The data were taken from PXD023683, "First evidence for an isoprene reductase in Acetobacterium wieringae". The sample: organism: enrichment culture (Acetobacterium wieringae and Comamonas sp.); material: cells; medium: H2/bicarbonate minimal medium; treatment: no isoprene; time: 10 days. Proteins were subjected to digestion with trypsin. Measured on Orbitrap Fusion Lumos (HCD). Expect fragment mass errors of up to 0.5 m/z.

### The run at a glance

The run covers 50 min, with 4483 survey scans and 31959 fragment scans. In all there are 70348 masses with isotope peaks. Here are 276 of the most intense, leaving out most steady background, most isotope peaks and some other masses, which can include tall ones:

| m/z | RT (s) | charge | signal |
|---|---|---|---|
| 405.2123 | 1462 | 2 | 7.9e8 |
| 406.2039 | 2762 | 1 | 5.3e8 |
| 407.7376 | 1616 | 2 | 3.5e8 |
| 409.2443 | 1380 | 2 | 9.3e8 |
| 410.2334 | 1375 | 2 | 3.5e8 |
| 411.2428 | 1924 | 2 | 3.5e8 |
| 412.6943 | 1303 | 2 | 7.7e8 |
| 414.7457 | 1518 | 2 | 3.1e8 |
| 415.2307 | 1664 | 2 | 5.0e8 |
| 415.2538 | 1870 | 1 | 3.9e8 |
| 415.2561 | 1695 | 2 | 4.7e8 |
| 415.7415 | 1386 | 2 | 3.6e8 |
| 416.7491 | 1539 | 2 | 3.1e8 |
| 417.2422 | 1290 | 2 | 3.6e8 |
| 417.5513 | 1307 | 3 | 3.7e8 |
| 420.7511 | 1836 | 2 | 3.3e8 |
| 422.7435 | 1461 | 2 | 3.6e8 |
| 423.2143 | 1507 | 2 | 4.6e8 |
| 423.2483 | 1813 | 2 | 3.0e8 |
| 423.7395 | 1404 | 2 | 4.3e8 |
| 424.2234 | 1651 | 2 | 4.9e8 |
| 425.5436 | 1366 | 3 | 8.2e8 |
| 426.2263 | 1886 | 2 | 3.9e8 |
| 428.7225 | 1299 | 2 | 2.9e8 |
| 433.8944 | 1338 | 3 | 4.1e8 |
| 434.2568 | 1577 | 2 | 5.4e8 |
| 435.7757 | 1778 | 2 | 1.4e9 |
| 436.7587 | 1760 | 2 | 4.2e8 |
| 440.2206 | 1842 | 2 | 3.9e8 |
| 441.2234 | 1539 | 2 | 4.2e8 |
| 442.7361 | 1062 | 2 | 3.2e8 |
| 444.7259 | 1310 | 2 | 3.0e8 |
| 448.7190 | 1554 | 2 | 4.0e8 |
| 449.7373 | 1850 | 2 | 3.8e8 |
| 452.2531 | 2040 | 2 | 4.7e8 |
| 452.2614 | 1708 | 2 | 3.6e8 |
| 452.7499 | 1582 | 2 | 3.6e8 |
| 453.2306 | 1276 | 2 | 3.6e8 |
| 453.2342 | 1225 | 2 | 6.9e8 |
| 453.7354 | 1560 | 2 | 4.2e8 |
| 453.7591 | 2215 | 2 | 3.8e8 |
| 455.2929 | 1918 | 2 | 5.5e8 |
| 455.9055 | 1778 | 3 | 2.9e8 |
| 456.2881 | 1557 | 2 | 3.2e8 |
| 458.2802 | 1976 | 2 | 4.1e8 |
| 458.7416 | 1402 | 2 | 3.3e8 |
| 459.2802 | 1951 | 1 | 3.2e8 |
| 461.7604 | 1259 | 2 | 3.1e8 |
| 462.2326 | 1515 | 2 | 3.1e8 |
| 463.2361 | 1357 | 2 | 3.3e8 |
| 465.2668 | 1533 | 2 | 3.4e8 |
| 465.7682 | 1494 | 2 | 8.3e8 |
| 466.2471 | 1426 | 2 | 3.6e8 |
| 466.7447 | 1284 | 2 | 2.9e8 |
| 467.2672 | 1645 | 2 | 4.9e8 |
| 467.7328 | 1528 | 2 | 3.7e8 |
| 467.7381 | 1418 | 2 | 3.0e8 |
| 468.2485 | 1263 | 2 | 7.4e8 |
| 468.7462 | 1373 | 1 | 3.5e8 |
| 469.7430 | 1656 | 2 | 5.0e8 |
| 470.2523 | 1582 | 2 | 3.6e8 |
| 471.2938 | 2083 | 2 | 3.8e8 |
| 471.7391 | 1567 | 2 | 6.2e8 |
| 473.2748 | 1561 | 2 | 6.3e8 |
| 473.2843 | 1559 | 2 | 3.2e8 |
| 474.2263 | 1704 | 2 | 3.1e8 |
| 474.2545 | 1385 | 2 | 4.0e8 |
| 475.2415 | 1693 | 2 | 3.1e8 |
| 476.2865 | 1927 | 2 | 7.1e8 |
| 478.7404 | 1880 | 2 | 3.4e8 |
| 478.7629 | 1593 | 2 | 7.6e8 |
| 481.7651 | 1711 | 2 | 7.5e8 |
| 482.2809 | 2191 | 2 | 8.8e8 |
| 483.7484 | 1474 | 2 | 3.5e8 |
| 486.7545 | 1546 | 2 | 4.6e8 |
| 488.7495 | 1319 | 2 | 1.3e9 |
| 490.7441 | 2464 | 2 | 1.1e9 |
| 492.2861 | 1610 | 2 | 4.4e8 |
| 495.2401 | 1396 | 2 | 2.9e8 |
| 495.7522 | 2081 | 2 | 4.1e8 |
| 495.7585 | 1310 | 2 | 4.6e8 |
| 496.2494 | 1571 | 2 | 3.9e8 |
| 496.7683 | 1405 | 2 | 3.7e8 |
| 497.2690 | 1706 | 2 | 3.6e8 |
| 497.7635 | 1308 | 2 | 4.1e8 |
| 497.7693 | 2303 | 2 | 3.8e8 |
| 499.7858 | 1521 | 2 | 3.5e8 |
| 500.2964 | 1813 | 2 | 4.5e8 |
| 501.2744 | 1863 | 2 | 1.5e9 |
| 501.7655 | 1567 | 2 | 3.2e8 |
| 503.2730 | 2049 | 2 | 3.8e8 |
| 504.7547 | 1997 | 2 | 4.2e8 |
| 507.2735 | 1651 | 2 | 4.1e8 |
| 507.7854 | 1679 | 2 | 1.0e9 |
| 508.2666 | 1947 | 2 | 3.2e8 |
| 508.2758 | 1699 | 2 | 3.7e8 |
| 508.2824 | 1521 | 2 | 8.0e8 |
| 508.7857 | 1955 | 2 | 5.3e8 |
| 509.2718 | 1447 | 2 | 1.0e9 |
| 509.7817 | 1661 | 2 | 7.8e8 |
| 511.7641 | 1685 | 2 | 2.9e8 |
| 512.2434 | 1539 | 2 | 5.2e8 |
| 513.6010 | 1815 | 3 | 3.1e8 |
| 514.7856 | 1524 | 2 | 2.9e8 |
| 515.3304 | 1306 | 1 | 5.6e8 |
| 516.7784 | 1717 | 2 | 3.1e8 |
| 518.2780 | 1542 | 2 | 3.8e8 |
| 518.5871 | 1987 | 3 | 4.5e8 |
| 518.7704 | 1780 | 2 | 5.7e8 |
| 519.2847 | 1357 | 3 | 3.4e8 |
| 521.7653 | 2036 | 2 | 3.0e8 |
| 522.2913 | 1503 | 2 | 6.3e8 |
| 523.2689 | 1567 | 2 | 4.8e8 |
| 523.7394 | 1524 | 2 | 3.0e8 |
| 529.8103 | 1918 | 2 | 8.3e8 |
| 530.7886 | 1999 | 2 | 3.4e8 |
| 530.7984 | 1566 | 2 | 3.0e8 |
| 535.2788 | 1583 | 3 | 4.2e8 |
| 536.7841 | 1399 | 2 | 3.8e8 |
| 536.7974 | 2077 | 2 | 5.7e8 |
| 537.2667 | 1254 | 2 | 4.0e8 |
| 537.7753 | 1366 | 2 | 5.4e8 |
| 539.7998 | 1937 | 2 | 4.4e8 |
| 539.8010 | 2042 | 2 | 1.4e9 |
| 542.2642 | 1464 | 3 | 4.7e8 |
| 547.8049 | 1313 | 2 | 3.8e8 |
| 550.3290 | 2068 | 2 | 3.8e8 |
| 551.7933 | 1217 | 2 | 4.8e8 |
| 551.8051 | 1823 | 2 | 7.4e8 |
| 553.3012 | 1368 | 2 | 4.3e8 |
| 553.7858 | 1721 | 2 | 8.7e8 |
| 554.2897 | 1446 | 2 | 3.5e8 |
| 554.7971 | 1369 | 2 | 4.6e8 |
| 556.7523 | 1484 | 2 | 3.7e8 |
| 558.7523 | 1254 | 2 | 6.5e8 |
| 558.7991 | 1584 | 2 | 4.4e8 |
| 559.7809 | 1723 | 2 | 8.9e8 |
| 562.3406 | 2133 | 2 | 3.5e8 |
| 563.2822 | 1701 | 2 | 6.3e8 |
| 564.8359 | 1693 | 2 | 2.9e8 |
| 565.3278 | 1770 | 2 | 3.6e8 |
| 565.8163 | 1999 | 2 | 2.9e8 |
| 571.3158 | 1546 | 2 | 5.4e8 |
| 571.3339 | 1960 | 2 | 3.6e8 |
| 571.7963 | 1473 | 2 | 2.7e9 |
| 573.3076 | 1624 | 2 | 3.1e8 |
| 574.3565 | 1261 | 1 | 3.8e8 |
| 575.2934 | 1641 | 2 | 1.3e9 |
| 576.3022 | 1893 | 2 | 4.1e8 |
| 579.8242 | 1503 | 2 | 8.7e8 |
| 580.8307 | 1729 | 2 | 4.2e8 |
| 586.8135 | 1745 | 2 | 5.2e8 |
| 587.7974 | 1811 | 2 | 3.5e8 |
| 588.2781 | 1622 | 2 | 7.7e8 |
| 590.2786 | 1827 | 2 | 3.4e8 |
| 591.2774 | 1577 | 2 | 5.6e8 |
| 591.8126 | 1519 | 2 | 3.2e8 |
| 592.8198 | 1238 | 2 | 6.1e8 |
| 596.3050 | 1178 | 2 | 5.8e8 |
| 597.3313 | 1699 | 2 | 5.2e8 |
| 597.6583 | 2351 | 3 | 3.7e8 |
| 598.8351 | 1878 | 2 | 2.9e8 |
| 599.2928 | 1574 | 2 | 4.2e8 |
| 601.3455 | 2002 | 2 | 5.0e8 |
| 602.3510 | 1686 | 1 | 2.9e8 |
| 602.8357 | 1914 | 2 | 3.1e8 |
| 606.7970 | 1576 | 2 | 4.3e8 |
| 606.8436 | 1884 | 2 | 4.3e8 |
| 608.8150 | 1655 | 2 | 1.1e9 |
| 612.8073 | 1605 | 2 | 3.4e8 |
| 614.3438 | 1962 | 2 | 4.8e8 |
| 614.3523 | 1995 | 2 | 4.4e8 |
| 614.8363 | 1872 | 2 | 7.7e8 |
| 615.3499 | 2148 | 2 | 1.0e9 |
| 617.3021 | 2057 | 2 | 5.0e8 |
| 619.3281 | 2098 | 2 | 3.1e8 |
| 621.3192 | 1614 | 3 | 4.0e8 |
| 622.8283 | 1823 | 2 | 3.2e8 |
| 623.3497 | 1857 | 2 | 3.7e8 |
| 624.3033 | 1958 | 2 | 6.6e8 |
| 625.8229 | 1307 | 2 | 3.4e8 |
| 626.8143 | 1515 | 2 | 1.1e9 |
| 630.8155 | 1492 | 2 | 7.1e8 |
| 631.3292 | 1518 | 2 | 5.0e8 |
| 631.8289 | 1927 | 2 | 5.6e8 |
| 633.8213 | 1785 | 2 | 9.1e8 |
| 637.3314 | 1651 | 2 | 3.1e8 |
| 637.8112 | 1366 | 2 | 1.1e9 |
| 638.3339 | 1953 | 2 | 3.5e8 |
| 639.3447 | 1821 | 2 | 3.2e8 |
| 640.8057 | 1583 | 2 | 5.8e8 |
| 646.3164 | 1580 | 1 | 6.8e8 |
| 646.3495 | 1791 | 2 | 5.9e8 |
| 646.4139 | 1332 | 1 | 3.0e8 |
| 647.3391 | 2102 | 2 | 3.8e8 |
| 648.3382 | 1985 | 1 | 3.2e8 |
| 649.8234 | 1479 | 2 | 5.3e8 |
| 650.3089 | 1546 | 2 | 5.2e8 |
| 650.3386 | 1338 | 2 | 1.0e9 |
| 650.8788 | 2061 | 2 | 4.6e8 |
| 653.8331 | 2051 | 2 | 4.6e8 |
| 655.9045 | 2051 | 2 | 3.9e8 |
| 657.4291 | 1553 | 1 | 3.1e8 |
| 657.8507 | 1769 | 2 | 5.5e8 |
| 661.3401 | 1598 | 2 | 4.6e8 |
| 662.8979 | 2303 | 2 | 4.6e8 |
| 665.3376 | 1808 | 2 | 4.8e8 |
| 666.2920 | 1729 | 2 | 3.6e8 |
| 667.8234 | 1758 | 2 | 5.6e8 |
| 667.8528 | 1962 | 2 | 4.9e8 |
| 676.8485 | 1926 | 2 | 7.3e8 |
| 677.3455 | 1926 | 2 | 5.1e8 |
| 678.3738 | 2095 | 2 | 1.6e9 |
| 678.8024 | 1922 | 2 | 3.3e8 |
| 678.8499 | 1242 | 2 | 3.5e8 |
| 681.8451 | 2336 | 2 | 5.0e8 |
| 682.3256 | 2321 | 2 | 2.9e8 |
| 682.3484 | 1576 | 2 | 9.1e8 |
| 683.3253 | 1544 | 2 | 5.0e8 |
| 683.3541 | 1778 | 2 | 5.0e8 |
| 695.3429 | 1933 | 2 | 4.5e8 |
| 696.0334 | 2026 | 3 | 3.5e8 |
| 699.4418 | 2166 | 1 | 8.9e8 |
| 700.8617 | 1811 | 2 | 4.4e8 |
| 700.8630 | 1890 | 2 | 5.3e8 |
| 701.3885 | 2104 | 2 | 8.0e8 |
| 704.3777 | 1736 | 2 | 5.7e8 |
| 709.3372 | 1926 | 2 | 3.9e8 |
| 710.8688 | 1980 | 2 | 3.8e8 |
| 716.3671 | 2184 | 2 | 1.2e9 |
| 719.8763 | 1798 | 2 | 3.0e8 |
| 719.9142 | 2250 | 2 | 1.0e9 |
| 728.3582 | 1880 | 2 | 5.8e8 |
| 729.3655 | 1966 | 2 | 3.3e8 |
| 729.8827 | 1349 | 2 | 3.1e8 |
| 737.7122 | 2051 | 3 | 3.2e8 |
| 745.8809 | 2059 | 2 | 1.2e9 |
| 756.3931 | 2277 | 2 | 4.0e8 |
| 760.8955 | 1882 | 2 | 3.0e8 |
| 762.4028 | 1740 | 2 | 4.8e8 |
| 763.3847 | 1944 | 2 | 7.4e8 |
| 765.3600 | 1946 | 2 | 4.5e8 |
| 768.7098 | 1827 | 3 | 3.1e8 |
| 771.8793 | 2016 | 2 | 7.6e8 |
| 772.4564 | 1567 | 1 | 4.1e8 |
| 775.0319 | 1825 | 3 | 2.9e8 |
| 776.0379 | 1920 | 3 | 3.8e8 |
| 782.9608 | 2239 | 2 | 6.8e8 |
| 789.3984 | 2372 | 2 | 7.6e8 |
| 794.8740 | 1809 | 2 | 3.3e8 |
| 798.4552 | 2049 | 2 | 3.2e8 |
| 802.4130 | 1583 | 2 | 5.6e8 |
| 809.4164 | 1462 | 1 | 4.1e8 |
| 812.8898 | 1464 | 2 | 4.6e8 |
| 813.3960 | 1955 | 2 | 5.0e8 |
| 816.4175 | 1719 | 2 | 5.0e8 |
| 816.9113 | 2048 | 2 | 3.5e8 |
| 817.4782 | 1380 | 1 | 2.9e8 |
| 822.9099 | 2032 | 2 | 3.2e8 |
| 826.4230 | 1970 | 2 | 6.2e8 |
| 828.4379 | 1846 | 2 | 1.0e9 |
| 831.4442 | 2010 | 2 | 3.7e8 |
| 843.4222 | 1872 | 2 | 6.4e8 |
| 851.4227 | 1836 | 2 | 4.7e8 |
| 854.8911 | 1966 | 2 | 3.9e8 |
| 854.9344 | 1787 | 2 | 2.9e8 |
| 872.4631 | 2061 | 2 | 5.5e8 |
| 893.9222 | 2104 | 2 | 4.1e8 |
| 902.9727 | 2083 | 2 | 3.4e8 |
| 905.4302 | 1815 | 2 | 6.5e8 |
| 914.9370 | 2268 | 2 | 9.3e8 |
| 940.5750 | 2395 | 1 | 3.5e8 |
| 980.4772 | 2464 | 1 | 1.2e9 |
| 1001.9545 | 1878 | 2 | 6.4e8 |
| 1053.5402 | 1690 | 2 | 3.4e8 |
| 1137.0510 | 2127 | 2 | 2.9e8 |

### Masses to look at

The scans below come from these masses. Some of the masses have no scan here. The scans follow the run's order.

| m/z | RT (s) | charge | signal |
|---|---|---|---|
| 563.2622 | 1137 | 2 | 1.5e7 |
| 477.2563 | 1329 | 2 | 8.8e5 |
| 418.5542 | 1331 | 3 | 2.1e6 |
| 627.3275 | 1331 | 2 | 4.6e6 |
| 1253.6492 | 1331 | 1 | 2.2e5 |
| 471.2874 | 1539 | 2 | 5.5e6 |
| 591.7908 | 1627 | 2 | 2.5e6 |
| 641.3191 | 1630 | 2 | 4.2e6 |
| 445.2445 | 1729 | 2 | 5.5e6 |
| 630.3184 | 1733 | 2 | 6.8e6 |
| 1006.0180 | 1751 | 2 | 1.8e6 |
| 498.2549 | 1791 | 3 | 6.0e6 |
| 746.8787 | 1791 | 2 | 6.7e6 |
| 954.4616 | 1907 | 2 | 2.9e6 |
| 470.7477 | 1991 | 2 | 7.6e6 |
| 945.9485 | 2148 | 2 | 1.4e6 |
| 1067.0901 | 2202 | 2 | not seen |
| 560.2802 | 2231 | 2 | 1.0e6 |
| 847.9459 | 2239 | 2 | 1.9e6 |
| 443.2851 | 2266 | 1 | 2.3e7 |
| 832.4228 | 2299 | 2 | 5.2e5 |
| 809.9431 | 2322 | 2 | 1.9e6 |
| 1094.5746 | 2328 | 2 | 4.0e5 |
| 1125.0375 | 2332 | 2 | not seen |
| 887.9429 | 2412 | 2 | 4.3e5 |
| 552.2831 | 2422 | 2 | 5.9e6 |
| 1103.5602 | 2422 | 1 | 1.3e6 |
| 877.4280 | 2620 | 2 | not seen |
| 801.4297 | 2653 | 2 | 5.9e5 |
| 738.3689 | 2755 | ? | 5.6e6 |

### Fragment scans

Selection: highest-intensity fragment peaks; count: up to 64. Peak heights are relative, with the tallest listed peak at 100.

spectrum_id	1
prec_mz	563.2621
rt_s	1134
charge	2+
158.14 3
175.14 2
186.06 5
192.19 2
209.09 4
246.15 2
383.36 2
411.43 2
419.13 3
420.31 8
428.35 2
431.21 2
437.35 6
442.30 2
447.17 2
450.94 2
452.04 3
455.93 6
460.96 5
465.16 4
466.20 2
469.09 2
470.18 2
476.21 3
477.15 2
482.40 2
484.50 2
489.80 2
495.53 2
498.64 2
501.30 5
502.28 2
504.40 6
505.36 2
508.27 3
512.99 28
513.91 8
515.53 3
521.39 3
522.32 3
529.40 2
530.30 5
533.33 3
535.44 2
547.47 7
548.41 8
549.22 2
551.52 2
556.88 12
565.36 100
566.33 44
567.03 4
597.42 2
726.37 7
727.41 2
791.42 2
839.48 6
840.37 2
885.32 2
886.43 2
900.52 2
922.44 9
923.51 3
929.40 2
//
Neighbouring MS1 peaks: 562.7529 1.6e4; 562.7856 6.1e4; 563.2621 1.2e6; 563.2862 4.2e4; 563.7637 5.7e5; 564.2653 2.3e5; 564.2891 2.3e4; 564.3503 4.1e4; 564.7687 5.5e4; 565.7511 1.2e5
Proposed peptides: not identified

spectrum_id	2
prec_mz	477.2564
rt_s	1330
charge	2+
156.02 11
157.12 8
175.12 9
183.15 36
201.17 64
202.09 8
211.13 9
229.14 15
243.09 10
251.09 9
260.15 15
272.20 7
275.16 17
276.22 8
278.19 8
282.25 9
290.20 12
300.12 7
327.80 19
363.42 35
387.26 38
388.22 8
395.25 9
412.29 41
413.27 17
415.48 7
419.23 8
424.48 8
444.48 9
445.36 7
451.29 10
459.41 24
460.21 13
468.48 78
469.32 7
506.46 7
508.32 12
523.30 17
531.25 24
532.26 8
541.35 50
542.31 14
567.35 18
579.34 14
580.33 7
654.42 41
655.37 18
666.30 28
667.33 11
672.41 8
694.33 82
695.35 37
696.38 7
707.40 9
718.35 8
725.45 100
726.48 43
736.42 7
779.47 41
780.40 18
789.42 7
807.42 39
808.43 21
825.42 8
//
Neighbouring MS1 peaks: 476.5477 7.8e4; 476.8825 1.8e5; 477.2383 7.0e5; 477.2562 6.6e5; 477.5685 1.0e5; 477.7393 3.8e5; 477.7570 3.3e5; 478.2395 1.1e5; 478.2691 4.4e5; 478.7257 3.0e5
Proposed peptides:
#1 EVALEHGAK - 0.99
Explained peaks:
a2: 201.17
b2-H2O: 211.13
b2: 229.14
a3: 272.20
y3: 275.16
b3-H2O: 282.25
b3: 300.12
y6++: 327.80
y7++: 363.42
b4-H2O or y4-NH3: 395.25
y4: 412.29
precursor-H2O++: 468.48
y5-H2O: 523.30
y5: 541.35
y6: 654.42
y6 iso1: 655.37
y7-H2O: 707.40
b7-H2O: 718.35
y7: 725.45
y7 iso1: 726.48
b7: 736.42
b8-H2O: 789.42
b8: 807.42
b8 iso1: 808.43

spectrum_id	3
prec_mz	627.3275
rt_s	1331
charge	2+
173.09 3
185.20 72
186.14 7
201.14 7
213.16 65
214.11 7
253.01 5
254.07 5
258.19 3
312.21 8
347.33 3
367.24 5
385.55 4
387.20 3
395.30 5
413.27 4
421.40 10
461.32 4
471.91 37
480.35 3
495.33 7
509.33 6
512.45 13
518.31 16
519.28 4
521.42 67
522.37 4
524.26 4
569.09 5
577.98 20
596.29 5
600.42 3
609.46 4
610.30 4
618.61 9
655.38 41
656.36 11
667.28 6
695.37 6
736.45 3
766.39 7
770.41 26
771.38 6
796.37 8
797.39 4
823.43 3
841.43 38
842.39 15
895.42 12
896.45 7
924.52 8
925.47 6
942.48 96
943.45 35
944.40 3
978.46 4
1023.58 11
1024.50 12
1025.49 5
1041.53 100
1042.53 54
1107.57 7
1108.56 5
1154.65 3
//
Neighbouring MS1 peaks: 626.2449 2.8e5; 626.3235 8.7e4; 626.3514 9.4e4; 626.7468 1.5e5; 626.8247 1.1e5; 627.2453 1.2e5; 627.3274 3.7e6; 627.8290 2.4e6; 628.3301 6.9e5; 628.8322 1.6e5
Proposed peptides:
#1 VIVTADHGNAEK - 0.99
Explained peaks:
a2: 185.20
b2: 213.16
y2-H2O: 258.19
b3: 312.21
y3: 347.33
b4-H2O: 395.30
b4: 413.27
y8++: 421.40
y4: 461.32
y9++: 471.91
y10-H2O++: 512.45
y5: 518.31
y5 iso1: 519.28
y10++: 521.42
y11++: 577.98
precursor-H2O++: 618.61
y6: 655.38
y6 iso1: 656.36
b7: 736.45
y7: 770.41
y7 iso1: 771.38
y8-H2O: 823.43
y8: 841.43
y8 iso1: 842.39
y9-H2O: 924.52
y9: 942.48
y9 iso1: 943.45
b10: 978.46
y10-H2O: 1023.58
y10-NH3: 1024.50
y10-NH3 iso1: 1025.49
y10: 1041.53
y10 iso1: 1042.53
b11: 1107.57
b11 iso1: 1108.56
y11: 1154.65

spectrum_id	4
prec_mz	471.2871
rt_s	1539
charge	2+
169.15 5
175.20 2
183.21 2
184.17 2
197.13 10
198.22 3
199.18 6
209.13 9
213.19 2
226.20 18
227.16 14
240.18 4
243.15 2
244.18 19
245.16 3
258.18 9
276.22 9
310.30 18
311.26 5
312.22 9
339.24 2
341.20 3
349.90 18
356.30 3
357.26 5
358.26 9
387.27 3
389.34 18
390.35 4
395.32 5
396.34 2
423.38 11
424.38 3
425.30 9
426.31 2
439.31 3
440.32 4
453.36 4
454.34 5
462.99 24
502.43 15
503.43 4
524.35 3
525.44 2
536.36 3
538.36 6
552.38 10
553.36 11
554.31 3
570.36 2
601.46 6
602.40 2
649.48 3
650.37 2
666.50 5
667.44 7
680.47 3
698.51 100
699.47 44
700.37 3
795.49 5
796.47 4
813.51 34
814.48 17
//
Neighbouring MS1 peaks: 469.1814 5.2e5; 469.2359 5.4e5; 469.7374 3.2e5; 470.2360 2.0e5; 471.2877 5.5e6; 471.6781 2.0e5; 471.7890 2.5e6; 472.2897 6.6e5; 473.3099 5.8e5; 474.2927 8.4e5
Proposed peptides:
#1 KDPVILEK - 0.99
Explained peaks:
b2-H2O: 226.20
b2: 244.18
y2-H2O: 258.18
y2: 276.22
b3: 341.20
y6++: 349.90
y3: 389.34
y3 iso1: 390.35
b4-NH3: 423.38
b4-NH3 iso1: 424.38
b4: 440.32
y4: 502.43
y4 iso1: 503.43
b5-NH3: 536.36
b5: 553.36
b5 iso1: 554.31
y5: 601.46
y5 iso1: 602.40
b6-NH3: 649.48
b6: 666.50
y6-H2O: 680.47
y6: 698.51
y6 iso1: 699.47
y7: 813.51
y7 iso1: 814.48

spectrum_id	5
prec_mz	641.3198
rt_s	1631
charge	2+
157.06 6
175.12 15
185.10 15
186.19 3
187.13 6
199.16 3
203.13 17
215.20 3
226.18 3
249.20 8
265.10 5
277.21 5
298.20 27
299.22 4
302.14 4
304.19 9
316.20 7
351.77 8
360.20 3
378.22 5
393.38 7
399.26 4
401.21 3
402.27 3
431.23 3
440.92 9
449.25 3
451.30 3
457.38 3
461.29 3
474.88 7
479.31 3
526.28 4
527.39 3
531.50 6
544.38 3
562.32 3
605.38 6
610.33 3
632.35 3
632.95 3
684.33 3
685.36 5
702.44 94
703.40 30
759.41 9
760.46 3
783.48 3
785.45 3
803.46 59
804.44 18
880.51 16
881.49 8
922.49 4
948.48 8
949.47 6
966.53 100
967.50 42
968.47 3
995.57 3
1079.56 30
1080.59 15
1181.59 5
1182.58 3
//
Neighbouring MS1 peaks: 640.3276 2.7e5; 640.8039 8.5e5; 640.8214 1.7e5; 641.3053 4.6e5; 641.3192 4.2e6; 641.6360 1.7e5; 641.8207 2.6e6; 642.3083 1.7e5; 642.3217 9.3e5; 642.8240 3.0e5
Proposed peptides:
#1 TTIYTPTAEER - 0.99
Explained peaks:
y1-H2O: 157.06
y1 or a2: 175.12
b2-H2O: 185.10
b2: 203.13
b3-H2O: 298.20
y2: 304.19
b3: 316.20
y6++: 351.77
y7++: 402.27
a4: 451.30
b4-H2O: 461.29
b4: 479.31
b5-H2O: 562.32
y5: 605.38
precursor-H2O++: 632.35
y6-H2O: 684.33
y6-NH3: 685.36
y6: 702.44
y6 iso1: 703.40
y7-H2O: 785.45
y7: 803.46
y7 iso1: 804.44
y8-H2O: 948.48
y8: 966.53
y8 iso1: 967.50
y9: 1079.56
y9 iso1: 1080.59

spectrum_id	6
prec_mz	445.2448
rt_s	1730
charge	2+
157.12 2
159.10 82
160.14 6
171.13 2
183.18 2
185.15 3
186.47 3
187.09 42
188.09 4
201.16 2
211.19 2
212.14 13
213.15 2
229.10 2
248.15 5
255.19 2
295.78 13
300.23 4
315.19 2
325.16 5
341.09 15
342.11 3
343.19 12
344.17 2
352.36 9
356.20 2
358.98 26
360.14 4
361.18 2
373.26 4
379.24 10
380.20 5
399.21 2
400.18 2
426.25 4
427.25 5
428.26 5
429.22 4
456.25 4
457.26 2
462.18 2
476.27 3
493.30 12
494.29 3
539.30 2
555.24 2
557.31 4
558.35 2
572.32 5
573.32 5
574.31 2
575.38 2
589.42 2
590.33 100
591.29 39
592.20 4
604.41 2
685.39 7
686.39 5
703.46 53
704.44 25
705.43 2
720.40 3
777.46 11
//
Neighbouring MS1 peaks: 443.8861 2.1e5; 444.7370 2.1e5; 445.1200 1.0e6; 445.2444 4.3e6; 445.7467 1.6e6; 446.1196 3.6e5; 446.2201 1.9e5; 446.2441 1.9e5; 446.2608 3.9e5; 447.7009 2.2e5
Proposed peptides:
#1 SVLPNMTK - 0.85
Explained peaks:
a2: 159.10
b2: 187.09
y2: 248.15
y5++: 295.78
b3: 300.23
y6-H2O++: 343.19
y6++: 352.36
y3: 379.24
y4-NH3: 476.27
y4: 493.30
y5-H2O: 572.32
y5: 590.33
y5 iso1: 591.29
y6-H2O: 685.39
y6: 703.46
y6 iso1: 704.44

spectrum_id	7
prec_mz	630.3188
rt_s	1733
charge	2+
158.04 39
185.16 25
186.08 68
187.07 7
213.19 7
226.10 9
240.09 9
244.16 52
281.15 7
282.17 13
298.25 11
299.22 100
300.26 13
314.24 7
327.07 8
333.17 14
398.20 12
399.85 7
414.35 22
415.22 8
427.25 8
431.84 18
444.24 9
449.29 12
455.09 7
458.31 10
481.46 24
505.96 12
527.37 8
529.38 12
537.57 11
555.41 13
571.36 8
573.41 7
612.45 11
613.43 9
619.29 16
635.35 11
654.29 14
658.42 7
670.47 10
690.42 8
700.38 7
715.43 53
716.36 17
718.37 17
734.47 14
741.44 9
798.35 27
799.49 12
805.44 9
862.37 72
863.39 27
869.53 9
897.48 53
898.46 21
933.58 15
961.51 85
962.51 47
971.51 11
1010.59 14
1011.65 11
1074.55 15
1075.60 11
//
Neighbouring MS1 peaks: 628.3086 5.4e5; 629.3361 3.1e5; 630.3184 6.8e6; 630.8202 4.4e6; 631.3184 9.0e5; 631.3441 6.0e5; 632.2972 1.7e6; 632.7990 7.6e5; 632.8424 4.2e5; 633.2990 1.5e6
Proposed peptides:
#1 NAIVM[Oxidation]GEDGLPK - 0.99
Explained peaks:
a2: 158.04
b2: 186.08
y2-H2O: 226.10
y2: 244.16
b3-H2O: 281.15
b3-NH3: 282.17
b3: 299.22
b4: 398.20
y4: 414.35
y4 iso1: 415.22
y8++: 431.84
y9++: 481.46
b5-H2O: 527.37
y5: 529.38
y11++: 573.41
y6: 658.42
y7: 715.43
y7 iso1: 716.36
y8: 862.37
y8 iso1: 863.39
y9: 961.51
y9 iso1: 962.51
y10: 1074.55
y10 iso1: 1075.60

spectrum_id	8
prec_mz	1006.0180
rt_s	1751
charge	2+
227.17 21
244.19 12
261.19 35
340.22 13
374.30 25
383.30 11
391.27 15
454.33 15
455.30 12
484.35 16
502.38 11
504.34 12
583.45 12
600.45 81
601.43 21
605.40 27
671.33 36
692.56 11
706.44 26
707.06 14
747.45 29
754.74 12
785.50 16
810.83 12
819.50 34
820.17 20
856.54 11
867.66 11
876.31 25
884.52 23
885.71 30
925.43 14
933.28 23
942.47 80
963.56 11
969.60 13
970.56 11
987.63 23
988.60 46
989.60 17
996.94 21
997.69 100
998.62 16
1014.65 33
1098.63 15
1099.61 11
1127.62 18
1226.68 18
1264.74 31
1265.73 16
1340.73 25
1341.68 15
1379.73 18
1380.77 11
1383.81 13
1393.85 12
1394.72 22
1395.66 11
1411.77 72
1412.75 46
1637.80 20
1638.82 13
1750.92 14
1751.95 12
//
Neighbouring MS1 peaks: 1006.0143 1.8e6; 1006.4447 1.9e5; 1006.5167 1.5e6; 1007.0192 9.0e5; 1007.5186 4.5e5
Proposed peptides:
#1 KIENFDHLTQNAPEINK - 0.99
Explained peaks:
y2-NH3: 244.19
y2: 261.19
y3: 374.30
y5-NH3: 583.45
y5: 600.45
y5 iso1: 601.43
y6: 671.33
b12++: 706.44
b6: 747.45
y7: 785.50
b14++: 819.50
a7: 856.54
b7: 884.52
y15++: 885.71
b16++ or y16-H2O++: 933.28
y16++: 942.47
a8: 969.60
precursor-H2O++: 996.94
y9: 1014.65
b9: 1098.63
b9 iso1: 1099.61
y10: 1127.62
b10: 1226.68
y11: 1264.74
y11 iso1: 1265.73
b11: 1340.73
b11 iso1: 1341.68
y12: 1379.73
y12 iso1: 1380.77
a12: 1383.81
b12-H2O: 1393.85
b12-NH3: 1394.72
b12-NH3 iso1: 1395.66
b12: 1411.77
b12 iso1: 1412.75
b14: 1637.80
b14 iso1: 1638.82
b15: 1750.92

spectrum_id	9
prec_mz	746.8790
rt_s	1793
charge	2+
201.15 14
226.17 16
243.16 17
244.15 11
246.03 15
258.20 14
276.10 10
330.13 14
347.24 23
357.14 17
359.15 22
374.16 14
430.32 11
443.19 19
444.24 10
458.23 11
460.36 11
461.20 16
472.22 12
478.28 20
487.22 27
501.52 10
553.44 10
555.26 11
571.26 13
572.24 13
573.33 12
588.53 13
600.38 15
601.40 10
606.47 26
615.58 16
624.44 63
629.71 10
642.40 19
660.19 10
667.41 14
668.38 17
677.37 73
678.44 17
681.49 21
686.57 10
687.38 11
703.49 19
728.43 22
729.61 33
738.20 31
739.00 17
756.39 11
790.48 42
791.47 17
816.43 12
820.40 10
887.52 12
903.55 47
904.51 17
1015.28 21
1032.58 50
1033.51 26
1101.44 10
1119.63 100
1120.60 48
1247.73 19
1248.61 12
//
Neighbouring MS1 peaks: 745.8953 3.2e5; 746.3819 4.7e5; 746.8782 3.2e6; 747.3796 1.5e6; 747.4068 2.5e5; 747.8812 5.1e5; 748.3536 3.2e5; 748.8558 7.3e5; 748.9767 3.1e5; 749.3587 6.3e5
Proposed peptides:
#1 MNKSELIAQMAEK - 0.99
Explained peaks:
b2: 246.03
y2-H2O: 258.20
y2: 276.10
y3: 347.24
b3-NH3: 357.14
b3: 374.16
b4-H2O: 443.19
b4: 461.20
y4: 478.28
b5-H2O: 572.24
y5: 606.47
y11++: 624.44
y6: 677.37
y6 iso1: 678.44
y12++: 681.49
b6: 703.49
precursor-H2O++: 738.20
y7: 790.48
y7 iso1: 791.47
b7: 816.43
b8: 887.52
y8: 903.55
y8 iso1: 904.51
y9: 1032.58
y9 iso1: 1033.51
y10: 1119.63
y10 iso1: 1120.60
y11: 1247.73
y11 iso1: 1248.61

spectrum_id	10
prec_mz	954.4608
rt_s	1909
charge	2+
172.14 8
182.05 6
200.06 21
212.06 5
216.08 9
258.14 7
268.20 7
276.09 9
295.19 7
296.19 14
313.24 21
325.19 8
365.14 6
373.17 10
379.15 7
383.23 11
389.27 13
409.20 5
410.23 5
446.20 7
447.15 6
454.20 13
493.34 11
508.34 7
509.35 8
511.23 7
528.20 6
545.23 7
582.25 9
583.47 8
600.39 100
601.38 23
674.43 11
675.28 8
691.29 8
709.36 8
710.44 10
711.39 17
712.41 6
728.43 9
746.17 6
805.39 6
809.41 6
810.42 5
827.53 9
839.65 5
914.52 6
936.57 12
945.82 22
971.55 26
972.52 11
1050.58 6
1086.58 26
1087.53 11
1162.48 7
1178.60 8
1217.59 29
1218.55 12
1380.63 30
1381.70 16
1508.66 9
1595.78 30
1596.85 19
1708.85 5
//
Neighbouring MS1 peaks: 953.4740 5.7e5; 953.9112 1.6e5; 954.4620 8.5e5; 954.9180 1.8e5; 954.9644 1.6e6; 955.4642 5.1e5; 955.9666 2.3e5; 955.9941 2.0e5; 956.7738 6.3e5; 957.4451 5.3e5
Proposed peptides:
#1 QAISQYMDGSVQPNIEK - 0.99
Explained peaks:
a2: 172.14
b2-H2O: 182.05
b2: 200.06
y2-H2O: 258.14
y2: 276.09
b3-H2O: 295.19
b3-NH3: 296.19
b3: 313.24
b4-NH3: 383.23
y3: 389.27
b5-NH3: 511.23
b5: 528.20
y5: 600.39
y5 iso1: 601.38
b6-NH3: 674.43
b6: 691.29
y6-H2O: 710.44
y6-NH3: 711.39
y6-NH3 iso1: 712.41
y6: 728.43
b7-NH3: 805.39
y7-H2O: 809.41
y7: 827.53
y8: 914.52
precursor-H2O++: 945.82
y9: 971.55
y9 iso1: 972.52
y10: 1086.58
y10 iso1: 1087.53
b11-H2O: 1162.48
y11: 1217.59
y11 iso1: 1218.55
y12: 1380.63
y12 iso1: 1381.70
y13: 1508.66
y14: 1595.78
y14 iso1: 1596.85
y15: 1708.85

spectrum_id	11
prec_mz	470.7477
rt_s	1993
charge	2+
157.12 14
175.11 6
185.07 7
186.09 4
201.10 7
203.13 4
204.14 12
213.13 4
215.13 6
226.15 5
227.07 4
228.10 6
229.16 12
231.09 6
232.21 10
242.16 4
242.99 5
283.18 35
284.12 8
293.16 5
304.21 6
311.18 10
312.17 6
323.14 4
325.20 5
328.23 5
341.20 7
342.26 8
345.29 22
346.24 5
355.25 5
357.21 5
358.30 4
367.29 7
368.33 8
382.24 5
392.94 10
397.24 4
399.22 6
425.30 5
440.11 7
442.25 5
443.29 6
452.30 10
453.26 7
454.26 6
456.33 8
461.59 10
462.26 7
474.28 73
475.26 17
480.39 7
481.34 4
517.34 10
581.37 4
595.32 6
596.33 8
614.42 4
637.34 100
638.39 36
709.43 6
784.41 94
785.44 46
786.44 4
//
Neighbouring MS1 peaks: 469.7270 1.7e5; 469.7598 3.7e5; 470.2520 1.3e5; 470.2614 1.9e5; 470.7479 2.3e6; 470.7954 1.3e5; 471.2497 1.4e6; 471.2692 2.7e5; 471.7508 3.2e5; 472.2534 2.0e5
Proposed peptides:
#1 GVFYELGR - 0.99
Explained peaks:
b2: 157.12
y1: 175.11
y2-NH3: 215.13
y2: 232.21
b3: 304.21
y3-NH3: 328.23
y3: 345.29
y6++: 392.94
y4-H2O: 456.33
precursor-H2O++: 461.59
y4: 474.28
y4 iso1: 475.26
b5: 596.33
y5: 637.34
y5 iso1: 638.39
b6: 709.43
y6: 784.41
y6 iso1: 785.44

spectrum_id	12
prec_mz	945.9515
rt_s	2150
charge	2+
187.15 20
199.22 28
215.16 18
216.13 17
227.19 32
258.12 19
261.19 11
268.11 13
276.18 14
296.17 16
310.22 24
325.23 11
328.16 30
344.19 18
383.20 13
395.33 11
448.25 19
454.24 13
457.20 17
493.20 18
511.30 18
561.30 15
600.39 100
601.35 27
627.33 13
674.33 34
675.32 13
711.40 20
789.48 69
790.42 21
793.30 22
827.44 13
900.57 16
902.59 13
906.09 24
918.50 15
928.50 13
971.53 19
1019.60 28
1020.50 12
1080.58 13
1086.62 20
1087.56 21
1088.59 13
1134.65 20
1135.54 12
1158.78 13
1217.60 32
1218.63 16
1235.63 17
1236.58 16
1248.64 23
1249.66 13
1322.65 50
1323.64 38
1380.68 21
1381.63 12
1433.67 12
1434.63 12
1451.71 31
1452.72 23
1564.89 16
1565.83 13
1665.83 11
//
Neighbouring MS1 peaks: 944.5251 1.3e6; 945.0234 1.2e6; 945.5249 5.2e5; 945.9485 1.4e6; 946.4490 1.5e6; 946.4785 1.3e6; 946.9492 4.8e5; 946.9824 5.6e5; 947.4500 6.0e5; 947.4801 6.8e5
Relative to scan 10, the neutral mass is about 17.02 Da lighter. Shared peaks include scan 10's y2, y5, y7, y9, y10, y11 and y12. Shifted by that mass: scan 10's b3 to 296.17, b5 to 511.30, b6 to 674.33.
Proposed peptides:
#1 [Gln->pyro-Glu]-QAISQYMDGSVQPNIEK - 0.99
Explained peaks:
y2-H2O: 258.12
a3: 268.11
y2: 276.18
b3: 296.17
b4: 383.20
b5-H2O: 493.20
b5: 511.30
y5: 600.39
y5 iso1: 601.35
b6: 674.33
b6 iso1: 675.32
y6-NH3: 711.40
y14-H2O++: 789.48
y7: 827.44
y9: 971.53
y10: 1086.62
y11: 1217.60
y11 iso1: 1218.63
y12: 1380.68
y12 iso1: 1381.63

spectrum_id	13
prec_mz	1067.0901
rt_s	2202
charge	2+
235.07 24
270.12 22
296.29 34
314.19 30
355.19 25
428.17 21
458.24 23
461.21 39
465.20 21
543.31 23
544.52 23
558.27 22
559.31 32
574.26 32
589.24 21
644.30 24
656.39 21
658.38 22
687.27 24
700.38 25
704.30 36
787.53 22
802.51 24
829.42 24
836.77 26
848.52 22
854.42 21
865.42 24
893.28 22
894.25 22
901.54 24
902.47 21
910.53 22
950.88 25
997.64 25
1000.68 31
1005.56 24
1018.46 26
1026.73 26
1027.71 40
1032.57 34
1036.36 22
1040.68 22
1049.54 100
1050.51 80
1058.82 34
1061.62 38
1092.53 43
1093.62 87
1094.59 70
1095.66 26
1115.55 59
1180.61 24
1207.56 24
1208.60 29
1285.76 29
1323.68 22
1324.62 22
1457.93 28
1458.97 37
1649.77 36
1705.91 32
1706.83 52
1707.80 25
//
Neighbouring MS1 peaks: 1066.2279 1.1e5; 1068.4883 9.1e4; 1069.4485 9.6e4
Proposed peptides:
#1 AYLNTLGDSVVVVKDDAIIK - 0.90
Explained peaks:
b2: 235.07
y3-H2O: 355.19
y5: 559.31
y6-H2O: 656.39
b6-H2O: 658.38
y7: 802.51
b8: 848.52
y8: 901.54
y9: 1000.68
b11-H2O: 1115.55
y12: 1285.76
y14: 1457.93

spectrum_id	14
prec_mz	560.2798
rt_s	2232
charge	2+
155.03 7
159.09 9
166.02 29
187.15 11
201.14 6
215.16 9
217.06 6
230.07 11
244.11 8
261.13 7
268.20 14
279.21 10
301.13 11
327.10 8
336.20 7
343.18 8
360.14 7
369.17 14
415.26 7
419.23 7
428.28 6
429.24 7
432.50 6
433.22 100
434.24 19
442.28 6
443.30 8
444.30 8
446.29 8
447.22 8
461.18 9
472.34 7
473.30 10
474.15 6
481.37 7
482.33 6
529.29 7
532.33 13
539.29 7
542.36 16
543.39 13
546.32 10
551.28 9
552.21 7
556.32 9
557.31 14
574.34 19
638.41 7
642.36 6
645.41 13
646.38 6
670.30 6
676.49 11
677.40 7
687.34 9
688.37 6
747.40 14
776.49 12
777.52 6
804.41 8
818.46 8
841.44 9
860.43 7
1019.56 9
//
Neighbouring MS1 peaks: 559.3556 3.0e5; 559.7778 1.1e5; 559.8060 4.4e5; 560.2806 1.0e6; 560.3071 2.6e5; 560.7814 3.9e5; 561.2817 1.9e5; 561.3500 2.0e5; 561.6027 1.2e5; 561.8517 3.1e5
Proposed peptides:
#1 ITGGMNIPGLM[Oxidation] - 0.99
Explained peaks:
y1: 166.02
a2: 187.15
b2: 215.16
a3: 244.11
y2-H2O: 261.13
y2: 279.21
a4: 301.13
y3: 336.20
y4-H2O: 415.26
y4: 433.22
y4 iso1: 434.24
b5-H2O: 442.28
y5: 546.32
precursor-H2O++: 551.28
b6-H2O: 556.32
b6-NH3: 557.31
b6: 574.34
y6-H2O: 642.36
b7-NH3: 670.30
b7: 687.34
b9: 841.44

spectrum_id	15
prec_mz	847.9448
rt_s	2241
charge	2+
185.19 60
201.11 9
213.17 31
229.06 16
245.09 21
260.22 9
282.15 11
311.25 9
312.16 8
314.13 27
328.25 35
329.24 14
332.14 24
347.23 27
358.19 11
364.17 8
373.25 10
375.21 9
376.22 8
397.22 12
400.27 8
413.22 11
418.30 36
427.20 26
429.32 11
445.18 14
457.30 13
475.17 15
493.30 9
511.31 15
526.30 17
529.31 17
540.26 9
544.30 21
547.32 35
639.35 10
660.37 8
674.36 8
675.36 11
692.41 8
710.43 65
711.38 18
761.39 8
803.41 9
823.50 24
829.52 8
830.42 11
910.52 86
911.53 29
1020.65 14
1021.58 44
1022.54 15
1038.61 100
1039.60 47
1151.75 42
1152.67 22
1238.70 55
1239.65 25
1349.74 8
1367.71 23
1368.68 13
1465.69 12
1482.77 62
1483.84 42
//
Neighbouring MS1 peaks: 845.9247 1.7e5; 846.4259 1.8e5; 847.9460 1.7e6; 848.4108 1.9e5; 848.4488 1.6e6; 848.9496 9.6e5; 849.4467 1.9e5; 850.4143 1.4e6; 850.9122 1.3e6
Proposed peptides:
#1 VLDESIQSIYEASIK - 0.99
Explained peaks:
a2: 185.19
b2: 213.17
y2: 260.22
b3: 328.25
y3: 347.23
y4-H2O: 400.27
y4: 418.30
a4: 429.32
b4: 457.30
b5-H2O: 526.30
y5-H2O: 529.31
b5: 544.30
y5: 547.32
b6-H2O: 639.35
y6-H2O: 692.41
y6: 710.43
y6 iso1: 711.38
y7: 823.50
y8: 910.52
y8 iso1: 911.53
y9-H2O: 1020.65
y9-NH3: 1021.58
y9-NH3 iso1: 1022.54
y9: 1038.61
y9 iso1: 1039.60
y10: 1151.75
y10 iso1: 1152.67
y11: 1238.70
y11 iso1: 1239.65
y12-H2O: 1349.74
y12: 1367.71
y12 iso1: 1368.68
y13-NH3: 1465.69
y13: 1482.77
y13 iso1: 1483.84

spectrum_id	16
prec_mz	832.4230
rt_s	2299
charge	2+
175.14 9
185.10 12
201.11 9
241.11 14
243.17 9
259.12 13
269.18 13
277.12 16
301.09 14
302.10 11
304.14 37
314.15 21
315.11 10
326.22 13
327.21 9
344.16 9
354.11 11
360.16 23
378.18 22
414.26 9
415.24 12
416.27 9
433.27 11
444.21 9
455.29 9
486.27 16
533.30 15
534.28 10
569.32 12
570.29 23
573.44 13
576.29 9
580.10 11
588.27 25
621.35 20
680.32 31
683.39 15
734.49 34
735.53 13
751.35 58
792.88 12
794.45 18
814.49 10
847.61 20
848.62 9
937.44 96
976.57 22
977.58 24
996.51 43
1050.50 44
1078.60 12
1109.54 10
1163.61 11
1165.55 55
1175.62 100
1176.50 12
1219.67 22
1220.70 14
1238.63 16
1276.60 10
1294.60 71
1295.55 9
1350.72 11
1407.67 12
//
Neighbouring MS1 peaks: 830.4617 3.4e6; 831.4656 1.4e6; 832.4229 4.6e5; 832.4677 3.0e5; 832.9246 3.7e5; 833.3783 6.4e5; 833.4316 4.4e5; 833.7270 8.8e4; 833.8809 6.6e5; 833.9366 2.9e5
Proposed peptides:
#1 LAEMGWEILSTGGTAK - 0.90
Explained peaks:
b2: 185.10
y2-NH3: 201.11
b3: 314.15
y5-H2O or y9-H2O++: 415.24
y5: 433.27
y6: 534.28
y7: 621.35
y8: 734.49
y8 iso1: 735.53
y9: 847.61
y9 iso1: 848.62
y10: 976.57
y12: 1219.67
y12 iso1: 1220.70
y13: 1350.72

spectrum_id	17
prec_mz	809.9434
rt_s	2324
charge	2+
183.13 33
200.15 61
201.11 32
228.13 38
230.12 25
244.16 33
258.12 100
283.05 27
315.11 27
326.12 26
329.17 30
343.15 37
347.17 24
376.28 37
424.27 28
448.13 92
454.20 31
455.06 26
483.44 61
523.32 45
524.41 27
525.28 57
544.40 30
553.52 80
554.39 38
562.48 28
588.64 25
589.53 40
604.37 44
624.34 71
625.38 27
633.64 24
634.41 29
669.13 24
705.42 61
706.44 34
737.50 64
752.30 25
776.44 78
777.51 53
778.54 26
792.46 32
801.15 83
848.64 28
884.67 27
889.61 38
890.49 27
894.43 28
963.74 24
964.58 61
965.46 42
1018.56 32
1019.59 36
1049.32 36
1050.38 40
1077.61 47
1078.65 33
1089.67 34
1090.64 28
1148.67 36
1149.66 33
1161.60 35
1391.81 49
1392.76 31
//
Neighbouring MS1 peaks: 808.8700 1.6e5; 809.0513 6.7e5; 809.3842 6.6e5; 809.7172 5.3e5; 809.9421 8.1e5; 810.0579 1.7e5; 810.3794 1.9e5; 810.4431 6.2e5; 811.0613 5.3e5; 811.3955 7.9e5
Proposed peptides:
#1 QVDQALNILTFTQK - 0.99
Explained peaks:
a2: 200.15
b2: 228.13
a3: 315.11
b3-NH3: 326.12
b3: 343.15
y3: 376.28
b4-NH3: 454.20
y4: 523.32
b5-NH3: 525.28
y5: 624.34
y5 iso1: 625.38
y6: 737.50
b7-NH3: 752.30
precursor-H2O++: 801.15
y8: 964.58
y8 iso1: 965.46
y9: 1077.61
y9 iso1: 1078.65
y10: 1148.67
y10 iso1: 1149.66
y12: 1391.81
y12 iso1: 1392.76

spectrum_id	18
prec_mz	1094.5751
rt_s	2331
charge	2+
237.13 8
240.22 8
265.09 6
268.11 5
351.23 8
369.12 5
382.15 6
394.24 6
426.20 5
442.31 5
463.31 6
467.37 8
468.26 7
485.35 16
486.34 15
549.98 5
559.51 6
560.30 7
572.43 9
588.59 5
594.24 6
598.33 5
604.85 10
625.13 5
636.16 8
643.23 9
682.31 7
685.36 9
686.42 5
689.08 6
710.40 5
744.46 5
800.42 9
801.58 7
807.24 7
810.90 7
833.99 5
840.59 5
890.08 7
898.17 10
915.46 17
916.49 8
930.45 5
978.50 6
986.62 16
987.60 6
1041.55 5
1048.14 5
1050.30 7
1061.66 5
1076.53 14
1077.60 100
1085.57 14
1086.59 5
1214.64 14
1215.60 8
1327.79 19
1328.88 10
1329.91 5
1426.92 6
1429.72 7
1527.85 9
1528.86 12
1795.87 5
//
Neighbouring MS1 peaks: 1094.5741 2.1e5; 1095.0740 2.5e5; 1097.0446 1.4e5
Proposed peptides:
#1 TYEPGITVLEVAN[Deamidated]DISPGLAK - 0.95
Explained peaks:
a2: 237.13
b2: 265.09
b3: 394.24
a4: 463.31
y5-H2O: 467.37
y5: 485.35
y6: 572.43
b6-H2O: 643.23
y7: 685.36
y7 iso1: 686.42
b7-H2O: 744.46
y8: 800.42
y18++: 898.17
y9: 915.46
y9 iso1: 916.49
y10: 986.62
y10 iso1: 987.60
y12: 1214.64
y12 iso1: 1215.60
y13: 1327.79
y13 iso1: 1328.88
y14: 1426.92
y15: 1527.85

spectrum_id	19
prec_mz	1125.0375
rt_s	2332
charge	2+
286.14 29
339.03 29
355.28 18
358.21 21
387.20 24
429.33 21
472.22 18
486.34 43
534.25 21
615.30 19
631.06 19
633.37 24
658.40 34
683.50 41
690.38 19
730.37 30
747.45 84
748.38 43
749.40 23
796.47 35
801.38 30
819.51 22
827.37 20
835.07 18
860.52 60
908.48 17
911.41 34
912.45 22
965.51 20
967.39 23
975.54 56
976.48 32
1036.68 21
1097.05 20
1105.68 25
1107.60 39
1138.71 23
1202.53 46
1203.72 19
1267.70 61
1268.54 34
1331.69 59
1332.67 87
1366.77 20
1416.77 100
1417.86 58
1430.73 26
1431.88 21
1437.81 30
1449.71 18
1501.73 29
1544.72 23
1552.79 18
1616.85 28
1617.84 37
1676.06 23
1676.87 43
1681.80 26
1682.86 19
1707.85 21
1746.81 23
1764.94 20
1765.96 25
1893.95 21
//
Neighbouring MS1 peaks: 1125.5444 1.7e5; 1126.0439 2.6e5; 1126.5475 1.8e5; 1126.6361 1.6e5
Proposed peptides:
#1 EGVAFEDAVENIDIGGPTM[Oxidation]LR - 0.99
Explained peaks:
b3: 286.14
b5-H2O: 486.34
b6-H2O: 615.30
b6 or y5: 633.37
y6: 690.38
b7-H2O: 730.37
y7: 747.45
b8-H2O: 801.38
b8: 819.51
y8: 860.52
y9: 975.54
y9 iso1: 976.48
y11: 1202.53
y11 iso1: 1203.72
y12: 1331.69
y13: 1430.73
y13 iso1: 1431.88
y14: 1501.73
y15: 1616.85

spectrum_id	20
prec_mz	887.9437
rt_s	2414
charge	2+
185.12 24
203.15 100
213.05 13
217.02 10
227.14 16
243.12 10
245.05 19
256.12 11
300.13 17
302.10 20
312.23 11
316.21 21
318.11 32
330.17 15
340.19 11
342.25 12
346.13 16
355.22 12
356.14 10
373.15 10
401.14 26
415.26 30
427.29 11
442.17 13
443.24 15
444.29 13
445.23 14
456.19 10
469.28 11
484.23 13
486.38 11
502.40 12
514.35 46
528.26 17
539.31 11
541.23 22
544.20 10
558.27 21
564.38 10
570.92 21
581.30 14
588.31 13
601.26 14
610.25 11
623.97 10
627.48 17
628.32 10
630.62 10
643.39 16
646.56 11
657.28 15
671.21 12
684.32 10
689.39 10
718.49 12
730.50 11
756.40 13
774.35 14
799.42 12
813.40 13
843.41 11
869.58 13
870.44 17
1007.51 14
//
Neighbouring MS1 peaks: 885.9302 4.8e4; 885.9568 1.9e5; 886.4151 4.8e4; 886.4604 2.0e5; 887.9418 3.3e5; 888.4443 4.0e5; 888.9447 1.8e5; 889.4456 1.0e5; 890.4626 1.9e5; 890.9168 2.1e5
Proposed peptides:
#1 IMAVVIESDGLDTIDPS - 0.99
Explained peaks:
y2-H2O: 185.12
y2: 203.15
b2-H2O: 227.14
b2: 245.05
y3-H2O: 300.13
b3: 316.21
y3: 318.11
b4: 415.26
a5: 486.38
b5: 514.35
b6: 627.48
b7: 756.40
y8-H2O: 799.42
b8: 843.41

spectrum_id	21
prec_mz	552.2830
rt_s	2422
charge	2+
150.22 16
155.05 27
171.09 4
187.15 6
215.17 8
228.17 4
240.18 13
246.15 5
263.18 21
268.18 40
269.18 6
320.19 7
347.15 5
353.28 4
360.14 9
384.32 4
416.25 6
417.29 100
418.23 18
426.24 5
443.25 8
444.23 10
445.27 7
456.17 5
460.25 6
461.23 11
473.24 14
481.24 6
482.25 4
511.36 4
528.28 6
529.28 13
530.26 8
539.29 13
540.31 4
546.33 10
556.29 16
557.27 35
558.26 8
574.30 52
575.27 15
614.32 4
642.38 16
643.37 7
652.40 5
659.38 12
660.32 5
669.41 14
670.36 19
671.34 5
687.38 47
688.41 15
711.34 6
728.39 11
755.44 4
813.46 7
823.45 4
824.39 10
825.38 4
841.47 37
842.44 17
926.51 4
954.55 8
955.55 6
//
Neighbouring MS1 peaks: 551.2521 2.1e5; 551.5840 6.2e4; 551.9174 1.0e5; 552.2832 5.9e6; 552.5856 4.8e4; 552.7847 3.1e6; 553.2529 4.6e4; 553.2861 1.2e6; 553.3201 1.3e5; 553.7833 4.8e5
Against scan 14, this peptide measures about 15.99 Da lighter. Recurring here: that scan's b2, b6, b7 and b9. Shifted by that mass: scan 14's y1 to 150.22, y2 to 263.18, y3 to 320.19, y4 to 417.29.
Proposed peptides:
#1 ITGGMNIPGLM - 0.99
Explained peaks:
y1: 150.22
a2: 187.15
b2: 215.17
y2-NH3: 246.15
y2: 263.18
y3: 320.19
y4: 417.29
y4 iso1: 418.23
b5: 460.25
a6: 546.33
b6-H2O: 556.29
b6-NH3: 557.27
b6-NH3 iso1: 558.26
b6: 574.30
b6 iso1: 575.27
a7: 659.38
b7-H2O: 669.41
b7-NH3: 670.36
b7-NH3 iso1: 671.34
b7: 687.38
b7 iso1: 688.41
a9: 813.46
b9-H2O: 823.45
b9-NH3: 824.39
b9-NH3 iso1: 825.38
b9: 841.47
b9 iso1: 842.44
a10: 926.51
b10: 954.55
b10 iso1: 955.55

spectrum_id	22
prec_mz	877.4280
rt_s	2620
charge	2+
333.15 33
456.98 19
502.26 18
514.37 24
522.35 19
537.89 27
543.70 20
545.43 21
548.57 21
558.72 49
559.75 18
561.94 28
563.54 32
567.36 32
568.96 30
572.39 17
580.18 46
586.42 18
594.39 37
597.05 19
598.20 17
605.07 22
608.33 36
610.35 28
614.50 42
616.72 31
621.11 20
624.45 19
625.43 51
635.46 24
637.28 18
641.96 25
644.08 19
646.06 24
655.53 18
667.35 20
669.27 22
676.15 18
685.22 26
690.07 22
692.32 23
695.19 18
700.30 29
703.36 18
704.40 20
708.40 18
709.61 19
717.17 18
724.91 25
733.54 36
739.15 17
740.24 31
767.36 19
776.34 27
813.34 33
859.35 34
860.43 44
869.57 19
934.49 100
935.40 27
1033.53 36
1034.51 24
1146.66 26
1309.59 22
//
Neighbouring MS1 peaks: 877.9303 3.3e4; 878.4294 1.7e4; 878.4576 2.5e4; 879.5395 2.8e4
Proposed peptides:
#1 SDIEYLVGTMMEIPR - 0.90
Explained peaks:
y4: 514.37
b5: 608.33
y11++: 655.53
b6-H2O: 703.36
y6: 776.34
y8: 934.49
y8 iso1: 935.40
y9: 1033.53
y9 iso1: 1034.51
y10: 1146.66
y11: 1309.59

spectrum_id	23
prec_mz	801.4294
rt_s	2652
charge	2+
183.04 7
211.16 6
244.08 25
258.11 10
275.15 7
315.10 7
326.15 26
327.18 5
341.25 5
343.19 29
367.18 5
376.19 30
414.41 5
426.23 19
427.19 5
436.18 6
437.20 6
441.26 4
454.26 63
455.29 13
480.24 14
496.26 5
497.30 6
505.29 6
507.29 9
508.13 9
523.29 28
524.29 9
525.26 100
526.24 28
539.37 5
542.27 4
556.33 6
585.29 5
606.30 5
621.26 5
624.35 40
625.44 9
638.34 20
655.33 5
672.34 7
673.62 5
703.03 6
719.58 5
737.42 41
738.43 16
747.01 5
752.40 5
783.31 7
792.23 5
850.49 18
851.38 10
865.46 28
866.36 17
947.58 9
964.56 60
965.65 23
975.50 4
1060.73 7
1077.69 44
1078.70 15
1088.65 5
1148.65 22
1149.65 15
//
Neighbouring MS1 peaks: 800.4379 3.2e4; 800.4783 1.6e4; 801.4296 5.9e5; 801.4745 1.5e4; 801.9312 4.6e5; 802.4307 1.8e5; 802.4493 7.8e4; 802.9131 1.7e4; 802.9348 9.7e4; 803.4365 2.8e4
Compared with scan 17, this peptide measures about 17.03 Da lighter. Shared peaks include scan 17's y3, y4, y5, y6, y8, y9 and y10. Shifted by that mass: scan 17's b2 to 211.16, b3 to 326.15.
Proposed peptides:
#1 [Gln->pyro-Glu]-QVDQALNILTFTQK - 0.99
Explained peaks:
a2: 183.04
b2: 211.16
y2-NH3: 258.11
y2: 275.15
b3: 326.15
y3: 376.19
a4: 426.23
b4-H2O: 436.18
b4: 454.26
b4 iso1: 455.29
a5: 497.30
y4-H2O: 505.29
b5-H2O: 507.29
y4: 523.29
y4 iso1: 524.29
b5: 525.26
b5 iso1: 526.24
y9++: 539.37
y5-H2O: 606.30
b6-NH3: 621.26
y5: 624.35
y5 iso1: 625.44
b6: 638.34
y6: 737.42
y6 iso1: 738.43
b7: 752.40
y7: 850.49
y7 iso1: 851.38
b8: 865.46
b8 iso1: 866.36
y8-NH3: 947.58
y8: 964.56
y8 iso1: 965.65
y9: 1077.69
y9 iso1: 1078.70
y10: 1148.65
y10 iso1: 1149.65

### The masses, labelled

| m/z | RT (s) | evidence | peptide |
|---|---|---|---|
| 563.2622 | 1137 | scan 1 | unlabelled |
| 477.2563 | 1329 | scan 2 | EVALEHGAK |
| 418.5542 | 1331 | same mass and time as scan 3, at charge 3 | VIVTADHGNAEK |
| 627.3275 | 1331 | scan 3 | VIVTADHGNAEK |
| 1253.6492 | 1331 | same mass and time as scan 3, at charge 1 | VIVTADHGNAEK |
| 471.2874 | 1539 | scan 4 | KDPVILEK |
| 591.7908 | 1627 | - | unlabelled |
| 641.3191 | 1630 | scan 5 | TTIYTPTAEER |
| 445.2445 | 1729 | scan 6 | SVLPNMTK |
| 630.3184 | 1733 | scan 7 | NAIVM[Oxidation]GEDGLPK |
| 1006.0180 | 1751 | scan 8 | KIENFDHLTQNAPEINK |
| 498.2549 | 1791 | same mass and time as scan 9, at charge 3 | MNKSELIAQMAEK |
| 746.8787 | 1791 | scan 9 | MNKSELIAQMAEK |
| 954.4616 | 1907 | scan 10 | QAISQYMDGSVQPNIEK |
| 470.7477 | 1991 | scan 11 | GVFYELGR |
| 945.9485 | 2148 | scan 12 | [Gln->pyro-Glu]-QAISQYMDGSVQPNIEK |
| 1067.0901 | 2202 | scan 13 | AYLNTLGDSVVVVKDDAIIK |
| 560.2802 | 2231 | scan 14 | ITGGMNIPGLM[Oxidation] |
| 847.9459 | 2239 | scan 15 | VLDESIQSIYEASIK |
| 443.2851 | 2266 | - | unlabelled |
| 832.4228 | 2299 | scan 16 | LAEMGWEILSTGGTAK |
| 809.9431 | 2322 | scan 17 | QVDQALNILTFTQK |
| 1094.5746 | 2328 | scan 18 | TYEPGITVLEVAN[Deamidated]DISPGLAK |
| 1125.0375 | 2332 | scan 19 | EGVAFEDAVENIDIGGPTM[Oxidation]LR |
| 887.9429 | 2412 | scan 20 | IMAVVIESDGLDTIDPS |
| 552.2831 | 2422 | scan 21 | ITGGMNIPGLM |
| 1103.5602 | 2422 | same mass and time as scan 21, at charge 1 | ITGGMNIPGLM |
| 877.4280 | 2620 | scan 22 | SDIEYLVGTMMEIPR |
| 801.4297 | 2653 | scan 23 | [Gln->pyro-Glu]-QVDQALNILTFTQK |
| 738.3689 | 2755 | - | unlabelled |